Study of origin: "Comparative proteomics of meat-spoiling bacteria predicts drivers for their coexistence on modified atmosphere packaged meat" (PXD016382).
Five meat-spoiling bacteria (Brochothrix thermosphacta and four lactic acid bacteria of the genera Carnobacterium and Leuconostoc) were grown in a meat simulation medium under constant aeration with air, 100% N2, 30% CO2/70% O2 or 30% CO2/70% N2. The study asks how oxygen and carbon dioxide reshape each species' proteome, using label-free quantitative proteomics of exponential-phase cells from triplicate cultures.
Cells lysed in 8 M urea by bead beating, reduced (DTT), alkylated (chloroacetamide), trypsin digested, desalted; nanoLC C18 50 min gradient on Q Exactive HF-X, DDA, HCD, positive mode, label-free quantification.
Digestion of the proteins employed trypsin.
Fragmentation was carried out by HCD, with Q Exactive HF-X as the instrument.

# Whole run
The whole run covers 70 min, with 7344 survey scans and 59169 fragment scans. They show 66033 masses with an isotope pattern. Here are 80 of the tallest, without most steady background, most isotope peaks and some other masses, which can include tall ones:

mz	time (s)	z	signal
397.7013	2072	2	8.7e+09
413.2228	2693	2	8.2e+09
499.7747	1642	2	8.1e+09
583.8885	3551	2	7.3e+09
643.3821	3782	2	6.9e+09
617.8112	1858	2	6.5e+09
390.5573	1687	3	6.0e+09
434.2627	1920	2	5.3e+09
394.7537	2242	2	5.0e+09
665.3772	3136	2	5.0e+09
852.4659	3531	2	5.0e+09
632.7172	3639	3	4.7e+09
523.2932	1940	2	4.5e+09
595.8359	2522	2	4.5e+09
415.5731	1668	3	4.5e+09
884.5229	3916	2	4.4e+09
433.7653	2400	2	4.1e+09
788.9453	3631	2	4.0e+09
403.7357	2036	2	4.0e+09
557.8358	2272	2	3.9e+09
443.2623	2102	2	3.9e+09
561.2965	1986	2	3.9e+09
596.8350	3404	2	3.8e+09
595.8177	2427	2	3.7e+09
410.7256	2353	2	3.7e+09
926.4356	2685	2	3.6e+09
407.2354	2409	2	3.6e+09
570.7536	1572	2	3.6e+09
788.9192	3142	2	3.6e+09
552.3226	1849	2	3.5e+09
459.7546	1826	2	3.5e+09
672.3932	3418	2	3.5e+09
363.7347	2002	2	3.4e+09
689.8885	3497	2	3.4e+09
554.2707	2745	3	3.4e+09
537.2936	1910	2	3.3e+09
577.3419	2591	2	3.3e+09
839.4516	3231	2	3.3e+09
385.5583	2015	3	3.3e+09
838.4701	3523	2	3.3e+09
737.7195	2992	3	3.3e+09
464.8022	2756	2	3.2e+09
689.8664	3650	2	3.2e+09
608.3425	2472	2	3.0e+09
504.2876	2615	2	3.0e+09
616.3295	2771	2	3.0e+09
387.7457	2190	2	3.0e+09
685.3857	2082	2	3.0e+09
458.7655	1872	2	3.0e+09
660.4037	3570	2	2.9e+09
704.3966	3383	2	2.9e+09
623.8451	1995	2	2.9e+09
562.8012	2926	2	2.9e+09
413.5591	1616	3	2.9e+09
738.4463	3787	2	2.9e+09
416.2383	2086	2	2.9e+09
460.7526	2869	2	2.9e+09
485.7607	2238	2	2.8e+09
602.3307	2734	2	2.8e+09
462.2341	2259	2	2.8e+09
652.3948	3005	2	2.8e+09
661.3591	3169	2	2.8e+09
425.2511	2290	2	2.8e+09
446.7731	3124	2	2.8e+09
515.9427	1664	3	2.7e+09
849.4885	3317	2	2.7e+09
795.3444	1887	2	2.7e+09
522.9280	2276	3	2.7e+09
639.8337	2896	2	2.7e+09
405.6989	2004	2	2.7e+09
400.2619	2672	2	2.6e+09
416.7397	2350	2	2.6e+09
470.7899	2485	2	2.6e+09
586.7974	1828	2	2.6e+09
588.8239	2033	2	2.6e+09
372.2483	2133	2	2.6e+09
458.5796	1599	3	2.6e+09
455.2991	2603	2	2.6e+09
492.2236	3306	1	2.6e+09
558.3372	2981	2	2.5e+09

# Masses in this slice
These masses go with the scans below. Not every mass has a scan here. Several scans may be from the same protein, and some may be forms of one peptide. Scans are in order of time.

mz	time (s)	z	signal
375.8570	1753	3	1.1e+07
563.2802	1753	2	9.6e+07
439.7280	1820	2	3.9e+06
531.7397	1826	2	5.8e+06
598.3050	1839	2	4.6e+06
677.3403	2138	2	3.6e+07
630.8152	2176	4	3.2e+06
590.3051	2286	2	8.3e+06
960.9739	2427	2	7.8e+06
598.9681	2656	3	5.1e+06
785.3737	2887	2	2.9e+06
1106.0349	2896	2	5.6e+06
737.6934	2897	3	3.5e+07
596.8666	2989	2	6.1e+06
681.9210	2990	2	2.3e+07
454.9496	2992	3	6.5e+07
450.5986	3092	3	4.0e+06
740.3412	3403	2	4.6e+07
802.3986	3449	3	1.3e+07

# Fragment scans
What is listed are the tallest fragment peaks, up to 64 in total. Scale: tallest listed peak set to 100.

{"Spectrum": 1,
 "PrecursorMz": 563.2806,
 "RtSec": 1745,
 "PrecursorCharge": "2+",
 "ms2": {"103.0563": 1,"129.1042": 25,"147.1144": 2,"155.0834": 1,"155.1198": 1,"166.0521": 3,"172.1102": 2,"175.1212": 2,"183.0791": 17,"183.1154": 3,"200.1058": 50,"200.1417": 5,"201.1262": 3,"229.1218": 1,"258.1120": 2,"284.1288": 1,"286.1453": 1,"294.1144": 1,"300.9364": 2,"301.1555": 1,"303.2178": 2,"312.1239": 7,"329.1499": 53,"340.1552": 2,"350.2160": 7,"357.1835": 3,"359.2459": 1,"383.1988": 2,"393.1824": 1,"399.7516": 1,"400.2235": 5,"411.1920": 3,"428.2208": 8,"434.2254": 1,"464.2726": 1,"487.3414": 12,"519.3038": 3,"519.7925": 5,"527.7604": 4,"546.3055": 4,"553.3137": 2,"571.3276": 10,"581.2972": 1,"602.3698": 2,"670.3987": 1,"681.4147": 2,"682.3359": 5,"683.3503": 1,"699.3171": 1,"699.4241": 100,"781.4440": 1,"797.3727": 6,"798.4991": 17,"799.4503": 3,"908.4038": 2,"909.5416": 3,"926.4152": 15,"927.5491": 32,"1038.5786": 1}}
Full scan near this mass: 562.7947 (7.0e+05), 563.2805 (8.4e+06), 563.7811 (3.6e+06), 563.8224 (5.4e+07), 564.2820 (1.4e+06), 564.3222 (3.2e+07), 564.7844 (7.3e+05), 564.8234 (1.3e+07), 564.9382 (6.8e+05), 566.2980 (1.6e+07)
Peaks accounted for: 175.12 y1 +R; 434.23 y3 +MQ; 581.30 y4 +F; 797.37 y6 +DT; 926.42 y7 +E; 527.76 y8^2 +K; 200.14 b2 +AK; 908.40 y7-18; 183.12 b2-17
Candidate sequences:
1. AKEDTFMQR (confidence 0.90)
From: Component of an iron-sulfur oxidase (lutB, A0A1D2KNF7)

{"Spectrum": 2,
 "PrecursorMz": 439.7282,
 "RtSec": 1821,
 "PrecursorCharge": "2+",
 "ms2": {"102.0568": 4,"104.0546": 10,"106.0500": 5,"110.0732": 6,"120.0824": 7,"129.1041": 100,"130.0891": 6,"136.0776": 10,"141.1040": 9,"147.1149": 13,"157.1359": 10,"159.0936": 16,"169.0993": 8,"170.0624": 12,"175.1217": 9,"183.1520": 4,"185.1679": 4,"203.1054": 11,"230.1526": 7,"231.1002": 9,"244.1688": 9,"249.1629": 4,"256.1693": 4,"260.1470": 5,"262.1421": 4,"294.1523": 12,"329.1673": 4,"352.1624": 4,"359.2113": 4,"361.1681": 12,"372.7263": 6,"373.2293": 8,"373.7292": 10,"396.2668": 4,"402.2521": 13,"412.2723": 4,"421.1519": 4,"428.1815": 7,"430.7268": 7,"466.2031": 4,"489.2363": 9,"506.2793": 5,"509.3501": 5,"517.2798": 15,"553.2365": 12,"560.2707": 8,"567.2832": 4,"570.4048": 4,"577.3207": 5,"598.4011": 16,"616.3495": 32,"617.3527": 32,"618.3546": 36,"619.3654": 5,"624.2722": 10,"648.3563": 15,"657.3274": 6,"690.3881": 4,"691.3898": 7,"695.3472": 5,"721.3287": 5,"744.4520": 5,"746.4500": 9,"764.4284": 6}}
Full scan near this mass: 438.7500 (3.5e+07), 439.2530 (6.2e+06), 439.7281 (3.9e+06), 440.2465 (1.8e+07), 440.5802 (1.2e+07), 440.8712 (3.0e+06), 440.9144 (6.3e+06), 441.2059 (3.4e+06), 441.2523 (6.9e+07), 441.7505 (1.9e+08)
Peaks accounted for: 175.12 y1 +R; 359.21 y3 +SP; 506.28 y4 +F; 577.32 y5 +A; 648.36 y6 +A; 231.10 b2 +TE; 203.11 a2; 430.73 prec-18^2; 102.06 imm E; 120.08 imm F
Candidate sequences:
1. TEAAFSPR (confidence 0.90)
From: Alpha/beta hydrolase (CNY62_03745, A0A291KES0)
Probable second peptide in the scan: KVVISAPASGDM[+15.9949]K/3 at m/z 440.25, with 147.11 y1; 294.15 y2; 466.20 y4; 553.24 y5; 598.40 b6; 624.27 y6; 721.33 y7

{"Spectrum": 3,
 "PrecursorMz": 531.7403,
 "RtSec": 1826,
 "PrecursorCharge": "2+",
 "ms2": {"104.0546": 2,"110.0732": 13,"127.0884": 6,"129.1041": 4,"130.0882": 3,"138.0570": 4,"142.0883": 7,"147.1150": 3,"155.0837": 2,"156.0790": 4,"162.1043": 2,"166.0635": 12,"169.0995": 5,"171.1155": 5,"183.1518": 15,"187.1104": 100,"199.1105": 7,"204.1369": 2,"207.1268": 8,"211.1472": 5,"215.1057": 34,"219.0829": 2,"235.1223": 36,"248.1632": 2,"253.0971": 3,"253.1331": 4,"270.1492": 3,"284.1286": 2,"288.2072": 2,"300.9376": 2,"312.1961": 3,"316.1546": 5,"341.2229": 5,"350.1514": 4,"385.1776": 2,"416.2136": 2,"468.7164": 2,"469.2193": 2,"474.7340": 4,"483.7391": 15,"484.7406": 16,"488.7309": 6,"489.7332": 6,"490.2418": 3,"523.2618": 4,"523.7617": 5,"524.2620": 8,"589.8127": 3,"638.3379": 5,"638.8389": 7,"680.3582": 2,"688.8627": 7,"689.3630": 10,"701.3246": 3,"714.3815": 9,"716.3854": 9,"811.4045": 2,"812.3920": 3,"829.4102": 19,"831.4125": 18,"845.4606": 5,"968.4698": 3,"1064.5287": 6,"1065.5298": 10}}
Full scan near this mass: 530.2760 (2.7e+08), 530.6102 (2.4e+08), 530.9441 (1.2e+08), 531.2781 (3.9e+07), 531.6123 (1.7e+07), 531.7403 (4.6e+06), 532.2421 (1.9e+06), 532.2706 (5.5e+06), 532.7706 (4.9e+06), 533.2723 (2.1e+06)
Peaks accounted for: 147.12 y1 +K; 701.32 y5; 130.09 y1-17; 104.05 imm M
Candidate sequences:
1. ETMNNYYK (confidence 0.90)
From: Phospholipase (CNY62_07680, A0A1D2KBV0)

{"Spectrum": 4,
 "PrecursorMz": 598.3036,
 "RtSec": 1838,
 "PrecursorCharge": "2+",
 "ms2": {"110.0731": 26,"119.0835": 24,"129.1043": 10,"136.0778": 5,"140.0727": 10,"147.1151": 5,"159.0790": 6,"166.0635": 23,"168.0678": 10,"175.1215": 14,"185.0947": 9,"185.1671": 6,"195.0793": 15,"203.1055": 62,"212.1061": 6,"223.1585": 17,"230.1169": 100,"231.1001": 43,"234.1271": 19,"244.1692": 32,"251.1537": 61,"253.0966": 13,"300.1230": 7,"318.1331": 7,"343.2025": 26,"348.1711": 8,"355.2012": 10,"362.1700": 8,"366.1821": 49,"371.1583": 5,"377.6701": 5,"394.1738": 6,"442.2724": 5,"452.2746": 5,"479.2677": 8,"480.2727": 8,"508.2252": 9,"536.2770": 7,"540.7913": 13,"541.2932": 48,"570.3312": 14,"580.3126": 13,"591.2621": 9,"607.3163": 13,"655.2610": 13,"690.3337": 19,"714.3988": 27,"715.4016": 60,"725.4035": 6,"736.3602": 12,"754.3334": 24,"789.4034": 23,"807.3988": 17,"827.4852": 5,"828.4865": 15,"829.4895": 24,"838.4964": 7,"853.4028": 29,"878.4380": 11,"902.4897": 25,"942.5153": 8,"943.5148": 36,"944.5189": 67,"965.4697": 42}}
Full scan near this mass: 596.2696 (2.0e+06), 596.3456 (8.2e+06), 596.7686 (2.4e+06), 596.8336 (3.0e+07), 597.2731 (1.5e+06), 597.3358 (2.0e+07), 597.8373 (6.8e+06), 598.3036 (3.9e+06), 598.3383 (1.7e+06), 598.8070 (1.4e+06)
Peaks accounted for: 175.12 y1 +R; 508.23 y4 +GM[+15.9949]E; 655.26 y5 +M[+15.9949]; 754.33 y6 +V; 377.67 y6^2; 853.40 y7 +V; 230.12 b2 +TQ; 343.20 b3 +I; 442.27 b4 +V; 591.26 y5-64; 690.33 y6-64; 789.40 y7-64; 902.49 y8-64; 212.11 b2-18
Candidate sequences:
1. TQIVVM[+15.9949]GM[+15.9949]ER (confidence 0.99)
From: Component of an iron-sulfur oxidase (lutB, A0A1D2KNF7)
Probable second peptide in the scan: TESAAEAYEPK/2 at m/z 598.29, with 147.12 y1; 231.10 b2; 244.17 y2; 318.13 b3; 536.28 y4; 607.32 y5; 736.36 y6; 807.40 y7; 878.44 y8; 965.47 y9

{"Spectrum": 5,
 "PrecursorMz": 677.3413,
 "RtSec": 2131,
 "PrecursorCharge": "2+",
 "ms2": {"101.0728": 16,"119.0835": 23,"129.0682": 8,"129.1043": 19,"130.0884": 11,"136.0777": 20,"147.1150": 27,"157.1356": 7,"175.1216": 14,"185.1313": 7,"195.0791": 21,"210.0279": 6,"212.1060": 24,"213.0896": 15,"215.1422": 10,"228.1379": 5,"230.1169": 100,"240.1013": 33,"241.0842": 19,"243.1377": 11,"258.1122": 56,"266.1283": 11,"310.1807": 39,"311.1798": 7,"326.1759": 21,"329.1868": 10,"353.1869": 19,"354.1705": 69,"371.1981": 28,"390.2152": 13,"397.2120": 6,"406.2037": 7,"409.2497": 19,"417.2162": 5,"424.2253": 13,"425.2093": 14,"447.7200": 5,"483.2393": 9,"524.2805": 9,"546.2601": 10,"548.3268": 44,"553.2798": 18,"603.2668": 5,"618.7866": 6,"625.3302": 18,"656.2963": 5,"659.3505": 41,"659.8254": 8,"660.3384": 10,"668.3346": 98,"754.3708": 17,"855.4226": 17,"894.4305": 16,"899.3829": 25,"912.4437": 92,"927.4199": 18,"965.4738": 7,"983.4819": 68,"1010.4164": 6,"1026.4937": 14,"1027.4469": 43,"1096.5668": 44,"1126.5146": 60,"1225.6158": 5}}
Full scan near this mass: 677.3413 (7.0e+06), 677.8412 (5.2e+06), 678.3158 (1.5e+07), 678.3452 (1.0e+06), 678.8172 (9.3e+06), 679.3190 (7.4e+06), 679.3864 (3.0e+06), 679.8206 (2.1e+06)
Peaks accounted for: 147.12 y1 +K; 310.18 y2 +Y; 409.25 y3 +V; 524.28 y4 +D; 625.33 y5 +T; 754.37 y6 +E; 855.42 y7 +T; 912.44 y8 +G; 983.48 y9 +A; 1096.57 y10 +L; 1225.62 y11 +E; 258.11 b2 +QE; 371.20 b3 +L; 129.10 y1-18; 130.09 y1-17; 894.43 y8-18; 447.72 y8-18^2; 965.47 y9-18; 483.24 y9-18^2; 240.10 b2-18; 241.08 b2-17; 353.19 b3-18; 354.17 b3-17; 424.23 b4-18; 425.21 b4-17; 927.42 b9-18; 1026.49 b10-18; 101.07 a1; 230.12 a2; 668.33 prec-18^2; 129.07 int. AG; 157.14 int. LA-28; 185.13 int. LA; 215.14 int. EL-28; 243.14 int. EL; 136.08 imm Y
Candidate sequences:
1. QELAGTETDVYK (confidence 0.99)
From: ABC transporter permease (oppC, A0A1D2KNP5)

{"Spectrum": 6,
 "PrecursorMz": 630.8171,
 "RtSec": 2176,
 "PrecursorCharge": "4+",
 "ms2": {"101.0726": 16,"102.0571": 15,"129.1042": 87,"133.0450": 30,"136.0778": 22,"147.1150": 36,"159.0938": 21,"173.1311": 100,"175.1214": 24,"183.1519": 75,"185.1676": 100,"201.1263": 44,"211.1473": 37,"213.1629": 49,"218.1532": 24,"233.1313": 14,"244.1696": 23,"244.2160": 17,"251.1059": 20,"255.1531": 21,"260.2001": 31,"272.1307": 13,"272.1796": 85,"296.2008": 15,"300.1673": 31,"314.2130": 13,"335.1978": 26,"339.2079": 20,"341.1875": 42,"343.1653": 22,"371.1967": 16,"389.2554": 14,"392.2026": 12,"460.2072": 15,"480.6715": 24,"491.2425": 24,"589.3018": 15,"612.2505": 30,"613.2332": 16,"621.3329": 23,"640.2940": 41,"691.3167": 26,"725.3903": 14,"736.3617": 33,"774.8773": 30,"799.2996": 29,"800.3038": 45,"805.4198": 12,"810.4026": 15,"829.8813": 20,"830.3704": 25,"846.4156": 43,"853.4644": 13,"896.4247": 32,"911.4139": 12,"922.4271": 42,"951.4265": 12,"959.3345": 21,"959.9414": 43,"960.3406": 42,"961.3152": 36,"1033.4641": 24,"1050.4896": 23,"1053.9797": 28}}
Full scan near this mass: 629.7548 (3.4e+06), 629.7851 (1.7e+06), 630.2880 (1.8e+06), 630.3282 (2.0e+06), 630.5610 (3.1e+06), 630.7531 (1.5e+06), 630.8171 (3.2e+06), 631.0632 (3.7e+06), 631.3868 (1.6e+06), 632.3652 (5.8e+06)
Peaks accounted for: 147.12 y1 +K; 260.20 y2 +L; 829.88 y15^2; 911.41 y16^2 +Y; 959.94 y17^2 +P; 640.29 y17^3; 1053.98 y19^2 +ST; 213.16 b2 +LV; 314.21 b3 +T; 129.10 y1-18; 951.43 y17-17^2; 296.20 b3-18; 185.17 a2; 102.06 imm E; 136.08 imm Y
Candidate sequences:
1. LVTVSTPYNDTDEKDNGSAHDLK via the M+1 peak (confidence 0.90)
From: Alpha/beta hydrolase (CNY62_03745, A0A291KES0)

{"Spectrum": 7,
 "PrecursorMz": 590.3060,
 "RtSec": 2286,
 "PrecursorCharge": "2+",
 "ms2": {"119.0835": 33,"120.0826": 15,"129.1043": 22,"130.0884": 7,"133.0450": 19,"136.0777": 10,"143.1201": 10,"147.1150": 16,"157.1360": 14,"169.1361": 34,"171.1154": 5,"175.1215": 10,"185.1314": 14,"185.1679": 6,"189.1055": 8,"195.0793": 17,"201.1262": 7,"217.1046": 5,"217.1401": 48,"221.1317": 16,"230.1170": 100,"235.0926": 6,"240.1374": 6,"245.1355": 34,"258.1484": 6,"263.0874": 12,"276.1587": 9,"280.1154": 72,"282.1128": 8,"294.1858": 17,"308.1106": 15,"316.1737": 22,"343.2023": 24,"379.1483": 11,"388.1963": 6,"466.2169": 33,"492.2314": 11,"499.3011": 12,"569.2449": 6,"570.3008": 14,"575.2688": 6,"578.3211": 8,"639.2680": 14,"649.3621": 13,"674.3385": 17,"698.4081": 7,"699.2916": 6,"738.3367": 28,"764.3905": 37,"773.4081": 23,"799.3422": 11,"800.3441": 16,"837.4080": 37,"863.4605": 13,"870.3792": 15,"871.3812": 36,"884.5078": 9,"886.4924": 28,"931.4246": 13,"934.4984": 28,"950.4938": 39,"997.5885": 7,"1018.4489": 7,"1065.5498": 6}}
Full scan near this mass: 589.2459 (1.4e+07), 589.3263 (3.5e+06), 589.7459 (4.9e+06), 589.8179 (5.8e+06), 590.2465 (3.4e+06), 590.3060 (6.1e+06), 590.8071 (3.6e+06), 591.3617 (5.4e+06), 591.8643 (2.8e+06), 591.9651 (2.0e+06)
Against scan 4, this peptide measures about 16.00 Da lighter. The peaks in common include that scan's b2, b3 and y1. Shifted by that mass: scan 4's y4 to 492.23, y5 to 639.27, y6 to 738.34, y7 to 837.41.
Peaks accounted for: 175.12 y1 +R; 492.23 y4 +GME; 639.27 y5 +M[+15.9949]; 738.34 y6 +V; 837.41 y7 +V; 950.49 y8 +I; 230.12 b2 +TQ; 343.20 b3 +I; 575.27 y5-64; 674.34 y6-64; 773.41 y7-64; 886.49 y8-64
Candidate sequences:
1. TQIVVM[+15.9949]GMER (confidence 0.95)
From: Component of an iron-sulfur oxidase (lutB, A0A1D2KNF7)
Probable second peptide in the scan: C[+57.0215]FATEC[+57.0215]DFK/2 at m/z 589.25, with 147.12 y1; 294.19 y2; 308.11 b2; 379.15 b3; 569.24 y4; 799.34 y6; 870.38 y7

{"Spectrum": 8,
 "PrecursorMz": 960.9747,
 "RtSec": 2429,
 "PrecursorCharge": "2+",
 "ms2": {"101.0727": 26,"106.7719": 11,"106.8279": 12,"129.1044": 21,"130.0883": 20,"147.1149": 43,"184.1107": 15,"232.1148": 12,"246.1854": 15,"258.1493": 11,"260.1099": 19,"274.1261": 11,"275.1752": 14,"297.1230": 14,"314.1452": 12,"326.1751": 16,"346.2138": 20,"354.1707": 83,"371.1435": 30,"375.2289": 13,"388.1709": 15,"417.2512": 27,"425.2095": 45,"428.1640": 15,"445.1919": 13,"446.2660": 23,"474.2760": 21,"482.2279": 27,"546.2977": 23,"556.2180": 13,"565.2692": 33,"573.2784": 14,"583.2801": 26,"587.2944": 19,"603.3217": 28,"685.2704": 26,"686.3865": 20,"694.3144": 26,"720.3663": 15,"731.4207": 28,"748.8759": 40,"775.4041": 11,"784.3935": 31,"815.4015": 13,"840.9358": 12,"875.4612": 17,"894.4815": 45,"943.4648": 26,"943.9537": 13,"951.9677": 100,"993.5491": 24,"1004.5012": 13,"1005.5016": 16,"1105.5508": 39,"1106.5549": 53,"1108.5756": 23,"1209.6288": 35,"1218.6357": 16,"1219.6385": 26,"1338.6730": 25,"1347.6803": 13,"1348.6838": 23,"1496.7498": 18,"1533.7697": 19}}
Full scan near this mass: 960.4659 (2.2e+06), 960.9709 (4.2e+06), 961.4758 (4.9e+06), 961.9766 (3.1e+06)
Peaks accounted for: 147.11 y1 +K; 246.19 y2 +V; 474.28 y4 +NN; 603.32 y5 +E; 731.42 y6 +K; 894.48 y7 +Y; 993.55 y8 +V; 1108.58 y9 +D; 1209.63 y10 +T; 1338.67 y11 +E; 720.37 y12^2 +T; 1496.75 y13 +G; 748.88 y13^2; 784.39 y14^2 +A; 840.94 y15^2 +L; 354.17 b3 +[-17.0265]-QEL; 425.21 b4 +A; 482.23 b5 +G; 583.28 b6 +T; 129.10 y1-18; 130.09 y1-17; 565.27 b6-18; 694.31 b7-18; 326.18 a3; 951.97 prec-18^2; 258.15 int. KE; 101.07 imm Q
Candidate sequences:
1. [-17.0265]-QELAGTETDVYKENNVK (confidence 0.99)
From: ABC transporter permease (oppC, A0A1D2KNP5)
Probable second peptide in the scan: QMQGQEITETEVEAAQK/2 at m/z 960.47, with 260.11 b2; 275.18 y2; 346.21 y3; 388.17 b3; 417.25 y4; 445.19 b4; 546.30 y5; 875.46 y8; 1004.50 y9; 1105.55 y10; 1218.64 y11; 1347.68 y12

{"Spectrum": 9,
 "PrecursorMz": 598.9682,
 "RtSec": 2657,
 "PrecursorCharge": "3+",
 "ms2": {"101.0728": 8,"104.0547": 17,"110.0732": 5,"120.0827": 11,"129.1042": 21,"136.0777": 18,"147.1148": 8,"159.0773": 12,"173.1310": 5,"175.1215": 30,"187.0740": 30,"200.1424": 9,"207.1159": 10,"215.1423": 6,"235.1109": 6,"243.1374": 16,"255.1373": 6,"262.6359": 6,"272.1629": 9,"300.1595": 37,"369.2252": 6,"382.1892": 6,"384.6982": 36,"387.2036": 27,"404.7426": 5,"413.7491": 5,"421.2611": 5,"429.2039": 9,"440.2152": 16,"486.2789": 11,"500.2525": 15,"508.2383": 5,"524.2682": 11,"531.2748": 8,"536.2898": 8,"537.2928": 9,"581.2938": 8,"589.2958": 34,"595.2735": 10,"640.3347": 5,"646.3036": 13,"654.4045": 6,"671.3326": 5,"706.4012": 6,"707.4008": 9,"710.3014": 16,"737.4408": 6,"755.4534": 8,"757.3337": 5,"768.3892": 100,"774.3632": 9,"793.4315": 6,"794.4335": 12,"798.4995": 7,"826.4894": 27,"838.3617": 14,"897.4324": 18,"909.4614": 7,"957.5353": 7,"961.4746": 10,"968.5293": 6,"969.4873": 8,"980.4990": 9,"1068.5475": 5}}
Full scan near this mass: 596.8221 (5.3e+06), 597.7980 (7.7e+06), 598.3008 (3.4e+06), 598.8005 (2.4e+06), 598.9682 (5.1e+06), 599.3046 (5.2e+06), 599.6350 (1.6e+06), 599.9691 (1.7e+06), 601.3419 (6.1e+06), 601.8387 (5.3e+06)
Peaks accounted for: 175.12 y1 +R; 508.24 y3 +WM[+15.9949]; 595.27 y4 +S; 710.30 y5 +D; 838.36 y6 +Q; 654.40 b6; 755.45 b7 +T; 826.49 b8 +A; 413.75 b8^2; 957.54 b9 +M; 531.27 y4-64; 646.30 y5-64; 774.36 y6-64; 737.44 b7-18; 369.23 b7-18^2; 404.74 b8-18^2; 173.13 a2; 798.50 a8; 101.07 imm Q; 104.05 imm M
Candidate sequences:
1. ISRPSLTAMQDSWM[+15.9949]R (confidence 0.99)
From: ABC transporter permease (oppC, A0A1D2KNP5)

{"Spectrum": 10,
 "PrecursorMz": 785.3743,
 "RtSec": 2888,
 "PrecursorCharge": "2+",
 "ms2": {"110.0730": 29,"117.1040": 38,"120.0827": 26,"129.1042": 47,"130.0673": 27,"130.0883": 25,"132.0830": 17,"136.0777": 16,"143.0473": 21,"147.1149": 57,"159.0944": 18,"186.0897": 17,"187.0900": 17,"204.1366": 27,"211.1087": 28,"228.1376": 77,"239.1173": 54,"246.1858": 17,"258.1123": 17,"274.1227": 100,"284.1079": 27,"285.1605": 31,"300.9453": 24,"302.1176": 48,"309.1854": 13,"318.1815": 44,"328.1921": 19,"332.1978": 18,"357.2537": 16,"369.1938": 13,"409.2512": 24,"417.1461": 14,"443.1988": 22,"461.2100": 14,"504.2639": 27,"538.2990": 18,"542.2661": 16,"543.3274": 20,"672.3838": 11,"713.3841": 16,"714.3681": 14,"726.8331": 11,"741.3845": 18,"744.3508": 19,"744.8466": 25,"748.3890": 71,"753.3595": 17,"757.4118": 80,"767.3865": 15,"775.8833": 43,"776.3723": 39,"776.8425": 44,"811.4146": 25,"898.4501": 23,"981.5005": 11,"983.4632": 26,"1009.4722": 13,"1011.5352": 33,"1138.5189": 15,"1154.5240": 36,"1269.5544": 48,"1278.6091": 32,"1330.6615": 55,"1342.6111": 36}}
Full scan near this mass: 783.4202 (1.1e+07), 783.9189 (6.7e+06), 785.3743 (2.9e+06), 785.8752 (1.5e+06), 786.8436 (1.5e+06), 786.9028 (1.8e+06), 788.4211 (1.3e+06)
Peaks accounted for: 147.11 y1 +K; 204.14 y2 +G; 318.18 y3 +N; 504.26 y4 +W; 748.39 y6 +PF; 1009.47 y8 +NM[+15.9949]; 1138.52 y9 +E; 1342.61 y11 +GF; 228.14 b2 +VQ; 285.16 b3 +G; 129.10 y1-18; 130.09 y1-17; 1278.61 y11-64; 726.83 y12-18^2; 211.11 b2-17; 776.37 prec-18^2; 120.08 imm F; 159.09 imm W
Candidate sequences:
1. VQGFENM[+15.9949]PFWNGK (confidence 0.99)
From: ABC transporter permease (oppC, A0A1D2KNP5)
Probable second peptide in the scan: DWDGNGDSWEYVK/2 at m/z 785.84, with 246.19 y2; 302.12 b2; 409.25 y3; 417.15 b3; 538.30 y4; 811.41 y6; 983.46 y8; 1154.52 y10; 1269.55 y11

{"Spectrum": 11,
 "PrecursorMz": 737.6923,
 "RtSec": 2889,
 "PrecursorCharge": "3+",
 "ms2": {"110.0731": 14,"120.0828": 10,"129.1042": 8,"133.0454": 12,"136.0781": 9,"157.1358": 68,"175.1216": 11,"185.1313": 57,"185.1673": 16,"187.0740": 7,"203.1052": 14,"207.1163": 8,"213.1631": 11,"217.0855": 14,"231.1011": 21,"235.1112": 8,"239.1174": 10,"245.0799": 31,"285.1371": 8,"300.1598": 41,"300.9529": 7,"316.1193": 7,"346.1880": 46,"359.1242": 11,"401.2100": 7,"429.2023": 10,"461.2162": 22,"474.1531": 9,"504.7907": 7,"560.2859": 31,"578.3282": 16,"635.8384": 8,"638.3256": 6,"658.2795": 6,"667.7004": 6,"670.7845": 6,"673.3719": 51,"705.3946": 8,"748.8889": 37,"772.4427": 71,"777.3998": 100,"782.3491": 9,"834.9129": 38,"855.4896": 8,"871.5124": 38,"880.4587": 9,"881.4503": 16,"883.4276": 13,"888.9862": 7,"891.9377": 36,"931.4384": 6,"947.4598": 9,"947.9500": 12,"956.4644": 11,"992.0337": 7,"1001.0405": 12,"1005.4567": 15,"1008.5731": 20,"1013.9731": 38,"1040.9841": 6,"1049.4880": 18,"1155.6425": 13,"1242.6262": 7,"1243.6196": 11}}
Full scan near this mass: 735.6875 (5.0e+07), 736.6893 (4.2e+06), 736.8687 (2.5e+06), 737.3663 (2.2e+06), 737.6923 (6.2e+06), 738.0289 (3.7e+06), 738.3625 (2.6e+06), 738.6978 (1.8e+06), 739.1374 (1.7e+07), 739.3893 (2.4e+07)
Peaks accounted for: 175.12 y1 +R; 346.19 y3 +NG; 461.22 y4 +D; 560.29 y5 +V; 673.37 y6 +I; 772.44 y7 +V; 871.51 y8 +V; 1008.57 y9 +H; 504.79 y9^2; 1155.64 y10 +F; 578.33 y10^2; 635.84 y11^2 +D; 748.89 y13^2 +PE; 777.40 y14^2 +G; 834.91 y15^2 +D; 891.94 y16^2 +N; 956.46 y17^2 +E; 1013.97 y18^2 +D; 1049.49 y19^2 +A; 185.13 b2 +LA; 300.16 b3 +D; 429.20 b4 +E; 658.28 b6 +ND; 670.78 b12^2; 883.43 y16-17^2; 947.46 y17-18^2; 947.95 y17-17^2; 1005.46 y18-17^2; 1040.98 y19-17^2; 157.14 a2; 401.21 a4; 185.17 int. VI-28; 187.07 int. AD; 213.16 int. VI; 217.09 int. DE-28; 245.08 int. DE; 285.14 int. FH; 316.12 int. ADE; 359.12 int. DEN; 474.15 int. DEND; 110.07 imm H; 120.08 imm F
Candidate sequences:
1. LADENDGPEDFHVVIVDNGR (confidence 0.99)
From: Component of an iron-sulfur oxidase (lutB, A0A1D2KNF7)

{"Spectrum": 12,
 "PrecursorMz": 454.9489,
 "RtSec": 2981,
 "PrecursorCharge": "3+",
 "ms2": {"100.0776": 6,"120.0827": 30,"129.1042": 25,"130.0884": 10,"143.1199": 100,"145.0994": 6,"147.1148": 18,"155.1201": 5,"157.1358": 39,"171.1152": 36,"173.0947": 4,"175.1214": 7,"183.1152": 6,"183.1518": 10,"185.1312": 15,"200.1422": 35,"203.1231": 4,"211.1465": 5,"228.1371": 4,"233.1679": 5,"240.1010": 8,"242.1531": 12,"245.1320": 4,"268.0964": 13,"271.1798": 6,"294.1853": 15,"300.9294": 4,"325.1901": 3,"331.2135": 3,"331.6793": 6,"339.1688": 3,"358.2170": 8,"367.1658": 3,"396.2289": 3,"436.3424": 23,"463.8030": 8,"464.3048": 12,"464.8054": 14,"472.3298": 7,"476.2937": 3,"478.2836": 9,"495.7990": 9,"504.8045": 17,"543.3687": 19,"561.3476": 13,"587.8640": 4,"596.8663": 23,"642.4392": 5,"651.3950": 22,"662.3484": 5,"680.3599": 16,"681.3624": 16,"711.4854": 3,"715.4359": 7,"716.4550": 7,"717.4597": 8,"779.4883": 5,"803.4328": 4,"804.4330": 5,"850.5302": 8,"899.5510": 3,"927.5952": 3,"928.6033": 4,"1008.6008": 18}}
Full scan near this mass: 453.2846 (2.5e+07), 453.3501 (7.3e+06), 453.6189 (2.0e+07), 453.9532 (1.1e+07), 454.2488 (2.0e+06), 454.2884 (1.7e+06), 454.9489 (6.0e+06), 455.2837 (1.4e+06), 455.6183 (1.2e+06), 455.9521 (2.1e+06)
Peaks accounted for: 147.11 y1 +K; 294.19 y2 +F; 651.40 y5 +PFL; 779.49 y6 +K; 850.53 y7 +A; 476.29 y8^2 +T; 1008.60 y9 +G; 504.80 y9^2; 561.35 y10^2 +L; 596.87 y11^2 +A; 171.12 b2 +AV; 242.15 b3 +A; 129.10 y1-18; 130.09 y1-17; 495.80 y9-18^2; 587.86 y11-18^2; 143.12 a2; 145.10 int. TA-28; 157.14 int. AL-28; 173.09 int. TA; 185.13 int. AL; 200.14 int. AK; 245.13 int. PF; 358.22 int. PFL; 120.08 imm F
Candidate sequences:
1. AVALGTAKPFLFK (confidence 0.99)
From: Component of an iron-sulfur oxidase (lutB, A0A1D2KNF7)

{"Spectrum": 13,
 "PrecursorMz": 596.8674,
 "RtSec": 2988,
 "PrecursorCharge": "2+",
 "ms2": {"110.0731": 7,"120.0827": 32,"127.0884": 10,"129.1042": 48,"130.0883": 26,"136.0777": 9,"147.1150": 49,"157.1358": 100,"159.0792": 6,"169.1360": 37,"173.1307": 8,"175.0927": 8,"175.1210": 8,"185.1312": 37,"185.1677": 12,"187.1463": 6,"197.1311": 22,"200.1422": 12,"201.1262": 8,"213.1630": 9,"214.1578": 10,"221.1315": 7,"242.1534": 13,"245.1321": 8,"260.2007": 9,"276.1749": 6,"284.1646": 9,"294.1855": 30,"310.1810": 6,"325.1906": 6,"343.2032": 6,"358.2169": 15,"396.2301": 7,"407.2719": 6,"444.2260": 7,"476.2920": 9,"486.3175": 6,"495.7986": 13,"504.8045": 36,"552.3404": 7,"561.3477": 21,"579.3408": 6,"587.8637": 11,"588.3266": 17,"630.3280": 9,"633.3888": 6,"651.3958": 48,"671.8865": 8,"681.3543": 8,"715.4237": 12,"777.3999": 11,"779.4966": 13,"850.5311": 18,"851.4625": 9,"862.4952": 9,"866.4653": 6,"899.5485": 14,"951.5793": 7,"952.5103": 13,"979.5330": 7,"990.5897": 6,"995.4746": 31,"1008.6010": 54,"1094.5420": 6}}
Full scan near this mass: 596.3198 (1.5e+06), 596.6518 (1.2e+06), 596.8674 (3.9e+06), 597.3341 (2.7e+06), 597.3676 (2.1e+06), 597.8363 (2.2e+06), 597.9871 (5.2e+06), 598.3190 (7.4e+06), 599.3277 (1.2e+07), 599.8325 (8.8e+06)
Compared with scan 12, the neutral mass is about 170.10 Da lighter. The peaks in common include that scan's y2, y5, y6, y7, y8^2, y9, y9^2 and y10^2.
Peaks accounted for: 147.12 y1 +K; 294.19 y2 +F; 407.27 y3 +L; 651.40 y5 +PF; 779.50 y6 +K; 850.53 y7 +A; 951.58 y8 +T; 476.29 y8^2; 1008.60 y9 +G; 504.80 y9^2; 561.35 y10^2 +L; 185.13 b2 +AL; 242.15 b3 +G; 343.20 b4 +T; 899.55 b9; 129.10 y1-18; 130.09 y1-17; 276.17 y2-18; 990.59 y9-18; 495.80 y9-18^2; 552.34 y10-18^2; 325.19 b4-18; 396.23 b5-18; 157.14 a2; 214.16 a3; 587.86 prec-18^2; 159.08 int. GT; 200.14 int. AK; 245.13 int. PF; 358.22 int. PFL; 486.32 int. KPFL; 120.08 imm F
Candidate sequences:
1. ALGTAKPFLFK (confidence 0.99)
From: Component of an iron-sulfur oxidase (lutB, A0A1D2KNF7)

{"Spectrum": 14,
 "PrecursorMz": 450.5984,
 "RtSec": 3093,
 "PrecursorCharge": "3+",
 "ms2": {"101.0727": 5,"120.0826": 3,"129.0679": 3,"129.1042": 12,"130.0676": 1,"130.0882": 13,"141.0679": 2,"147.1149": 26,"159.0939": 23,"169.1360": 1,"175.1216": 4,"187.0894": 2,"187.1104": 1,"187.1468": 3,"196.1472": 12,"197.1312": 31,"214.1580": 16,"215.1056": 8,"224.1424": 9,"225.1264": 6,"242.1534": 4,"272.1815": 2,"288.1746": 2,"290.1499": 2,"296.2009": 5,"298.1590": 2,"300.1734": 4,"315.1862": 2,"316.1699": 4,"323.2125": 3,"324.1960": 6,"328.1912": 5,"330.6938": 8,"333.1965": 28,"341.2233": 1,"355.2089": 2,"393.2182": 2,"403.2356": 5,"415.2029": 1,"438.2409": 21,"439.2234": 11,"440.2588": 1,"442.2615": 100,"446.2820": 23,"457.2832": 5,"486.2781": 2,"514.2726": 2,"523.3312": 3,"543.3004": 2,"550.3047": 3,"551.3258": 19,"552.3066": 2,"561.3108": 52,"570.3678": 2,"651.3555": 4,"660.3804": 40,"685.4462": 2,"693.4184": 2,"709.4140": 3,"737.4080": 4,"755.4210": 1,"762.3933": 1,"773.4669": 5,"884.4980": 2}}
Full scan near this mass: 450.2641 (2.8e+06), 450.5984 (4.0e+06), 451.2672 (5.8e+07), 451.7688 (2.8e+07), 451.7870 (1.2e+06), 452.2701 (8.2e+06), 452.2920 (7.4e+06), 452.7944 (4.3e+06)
Peaks accounted for: none
Candidate sequences: no reliable match

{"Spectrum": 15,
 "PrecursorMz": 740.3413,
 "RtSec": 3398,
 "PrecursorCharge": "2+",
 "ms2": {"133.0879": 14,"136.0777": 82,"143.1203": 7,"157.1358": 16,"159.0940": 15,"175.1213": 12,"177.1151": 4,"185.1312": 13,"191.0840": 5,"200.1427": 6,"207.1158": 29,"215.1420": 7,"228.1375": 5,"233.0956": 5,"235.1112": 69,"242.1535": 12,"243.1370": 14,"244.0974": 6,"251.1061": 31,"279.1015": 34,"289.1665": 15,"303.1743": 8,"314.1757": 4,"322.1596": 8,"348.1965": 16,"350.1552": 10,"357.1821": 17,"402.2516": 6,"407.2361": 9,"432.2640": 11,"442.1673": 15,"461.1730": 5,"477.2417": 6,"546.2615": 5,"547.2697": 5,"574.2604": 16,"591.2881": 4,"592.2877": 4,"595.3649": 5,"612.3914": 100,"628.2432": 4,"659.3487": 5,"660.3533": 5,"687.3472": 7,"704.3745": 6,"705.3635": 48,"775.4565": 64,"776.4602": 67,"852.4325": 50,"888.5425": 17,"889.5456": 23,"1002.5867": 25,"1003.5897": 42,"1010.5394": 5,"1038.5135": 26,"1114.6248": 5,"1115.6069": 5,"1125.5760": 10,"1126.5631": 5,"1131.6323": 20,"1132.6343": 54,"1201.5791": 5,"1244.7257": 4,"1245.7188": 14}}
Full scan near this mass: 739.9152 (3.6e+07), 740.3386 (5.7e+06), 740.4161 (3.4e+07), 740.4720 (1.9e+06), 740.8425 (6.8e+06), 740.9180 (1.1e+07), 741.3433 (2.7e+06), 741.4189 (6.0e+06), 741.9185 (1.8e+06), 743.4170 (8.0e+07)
Peaks accounted for: 175.12 y1 +R; 432.26 y4 +SLG; 705.36 y7 +GTD; 852.43 y8 +F; 1038.51 y9 +W; 1201.58 y10 +Y; 279.10 b2 +DY; 442.17 b3 +Y; 628.24 b4 +W; 687.35 y7-18; 592.29 y10-18^2; 251.11 a2; 136.08 imm Y; 159.09 imm W
Candidate sequences:
1. DYYWFGTDSLGR (confidence 0.99)
From: ABC transporter permease (oppC, A0A1D2KNP5)
Probable second peptide in the scan: ALGIDGFNITAPYK/2 at m/z 740.41, with 185.13 b2; 242.15 b3; 407.24 y3; 1010.54 y9; 1125.58 y10

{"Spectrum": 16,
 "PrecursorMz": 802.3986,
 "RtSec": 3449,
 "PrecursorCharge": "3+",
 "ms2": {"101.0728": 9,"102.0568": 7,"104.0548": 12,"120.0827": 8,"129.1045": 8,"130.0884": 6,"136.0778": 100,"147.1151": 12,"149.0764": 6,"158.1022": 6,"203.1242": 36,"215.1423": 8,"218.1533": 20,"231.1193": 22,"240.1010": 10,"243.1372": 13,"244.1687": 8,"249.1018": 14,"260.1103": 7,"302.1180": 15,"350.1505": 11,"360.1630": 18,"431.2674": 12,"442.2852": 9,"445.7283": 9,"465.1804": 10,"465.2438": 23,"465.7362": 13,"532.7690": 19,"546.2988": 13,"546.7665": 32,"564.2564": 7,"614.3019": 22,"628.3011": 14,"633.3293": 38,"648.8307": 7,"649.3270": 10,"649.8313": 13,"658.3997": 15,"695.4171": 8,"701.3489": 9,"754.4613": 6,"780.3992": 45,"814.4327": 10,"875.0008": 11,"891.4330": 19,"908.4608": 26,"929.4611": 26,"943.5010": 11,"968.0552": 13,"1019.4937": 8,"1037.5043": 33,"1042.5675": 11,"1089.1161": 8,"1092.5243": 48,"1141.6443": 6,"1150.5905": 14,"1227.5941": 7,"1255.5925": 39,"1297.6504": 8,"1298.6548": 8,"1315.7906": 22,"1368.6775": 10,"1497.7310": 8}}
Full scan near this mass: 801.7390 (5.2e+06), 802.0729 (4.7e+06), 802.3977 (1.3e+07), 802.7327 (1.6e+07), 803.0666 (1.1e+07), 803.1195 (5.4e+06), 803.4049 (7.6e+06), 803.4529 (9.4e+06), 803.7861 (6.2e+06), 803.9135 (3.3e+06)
Peaks accounted for: 147.12 y1 +K; 218.15 y2 +A; 431.27 y4 +NV; 546.30 y5 +D; 633.33 y6 +S; 780.40 y7 +F; 908.46 y8 +Q; 1037.50 y9 +E; 1150.59 y10 +L; 249.10 b2 +[-17.0265]-QH; 350.15 b3 +T; 701.35 b6 +ITH; 814.43 b7 +L; 929.46 b8 +D; 1092.52 b9 +Y; 546.77 b9^2; 1255.59 b10 +Y; 628.30 b10^2; 1368.68 b11 +L; 1497.73 b12 +E; 129.10 y1-18; 130.09 y1-17; 891.43 y8-17; 445.73 y8-18^2; 1019.49 y9-18; 1227.59 a10; 215.14 int. TI; 243.14 int. LE; 101.07 imm Q; 102.06 imm E; 120.08 imm F; 136.08 imm Y
Candidate sequences:
1. [-17.0265]-QHTITHLDYYLEQFSDNVAK (confidence 0.99)
From: Component of an iron-sulfur oxidase (lutB, A0A1D2KNF7)

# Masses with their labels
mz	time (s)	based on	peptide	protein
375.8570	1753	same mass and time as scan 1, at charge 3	AKEDTFMQR	lutB
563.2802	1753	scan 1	AKEDTFMQR	lutB
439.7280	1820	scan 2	TEAAFSPR	Alpha/beta hydrolase (A0A291KES0)
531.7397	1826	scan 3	ETMNNYYK	Phospholipase (A0A1D2KBV0)
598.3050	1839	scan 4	TQIVVM[+15.9949]GM[+15.9949]ER	lutB
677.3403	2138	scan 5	QELAGTETDVYK	oppC
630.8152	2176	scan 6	LVTVSTPYNDTDEKDNGSAHDLK via the M+1 peak	Alpha/beta hydrolase (A0A291KES0)
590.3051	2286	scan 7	TQIVVM[+15.9949]GMER	lutB
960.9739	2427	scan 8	[-17.0265]-QELAGTETDVYKENNVK	oppC
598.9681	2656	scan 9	ISRPSLTAMQDSWM[+15.9949]R	oppC
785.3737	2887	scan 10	VQGFENM[+15.9949]PFWNGK	oppC
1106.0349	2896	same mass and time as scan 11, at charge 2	LADENDGPEDFHVVIVDNGR	lutB
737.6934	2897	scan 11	LADENDGPEDFHVVIVDNGR	lutB
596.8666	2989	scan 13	ALGTAKPFLFK	lutB
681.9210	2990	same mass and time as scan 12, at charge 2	AVALGTAKPFLFK	lutB
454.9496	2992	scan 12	AVALGTAKPFLFK	lutB
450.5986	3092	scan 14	no label	-
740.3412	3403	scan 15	DYYWFGTDSLGR	oppC
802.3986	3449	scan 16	[-17.0265]-QHTITHLDYYLEQFSDNVAK	lutB

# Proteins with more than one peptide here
- Scans 1, 4, 7, 11, 12, 13 and 16: 6 peptides of Component of an iron-sulfur oxidase (lutB, A0A1D2KNF7). These scans cover residues 17-25, 60-79, 236-245, 280-299 and 407-419 of its 494 residues.
- Scans 2 and 6: 2 peptides of Alpha/beta hydrolase (CNY62_03745, A0A291KES0). These scans cover residues 24-31 and 160-182 of its 274 residues.
- Scans 5, 8, 9, 10 and 15: 5 peptides of ABC transporter permease (oppC, A0A1D2KNP5). These scans cover residues 27-41 and 87-128 of its 340 residues.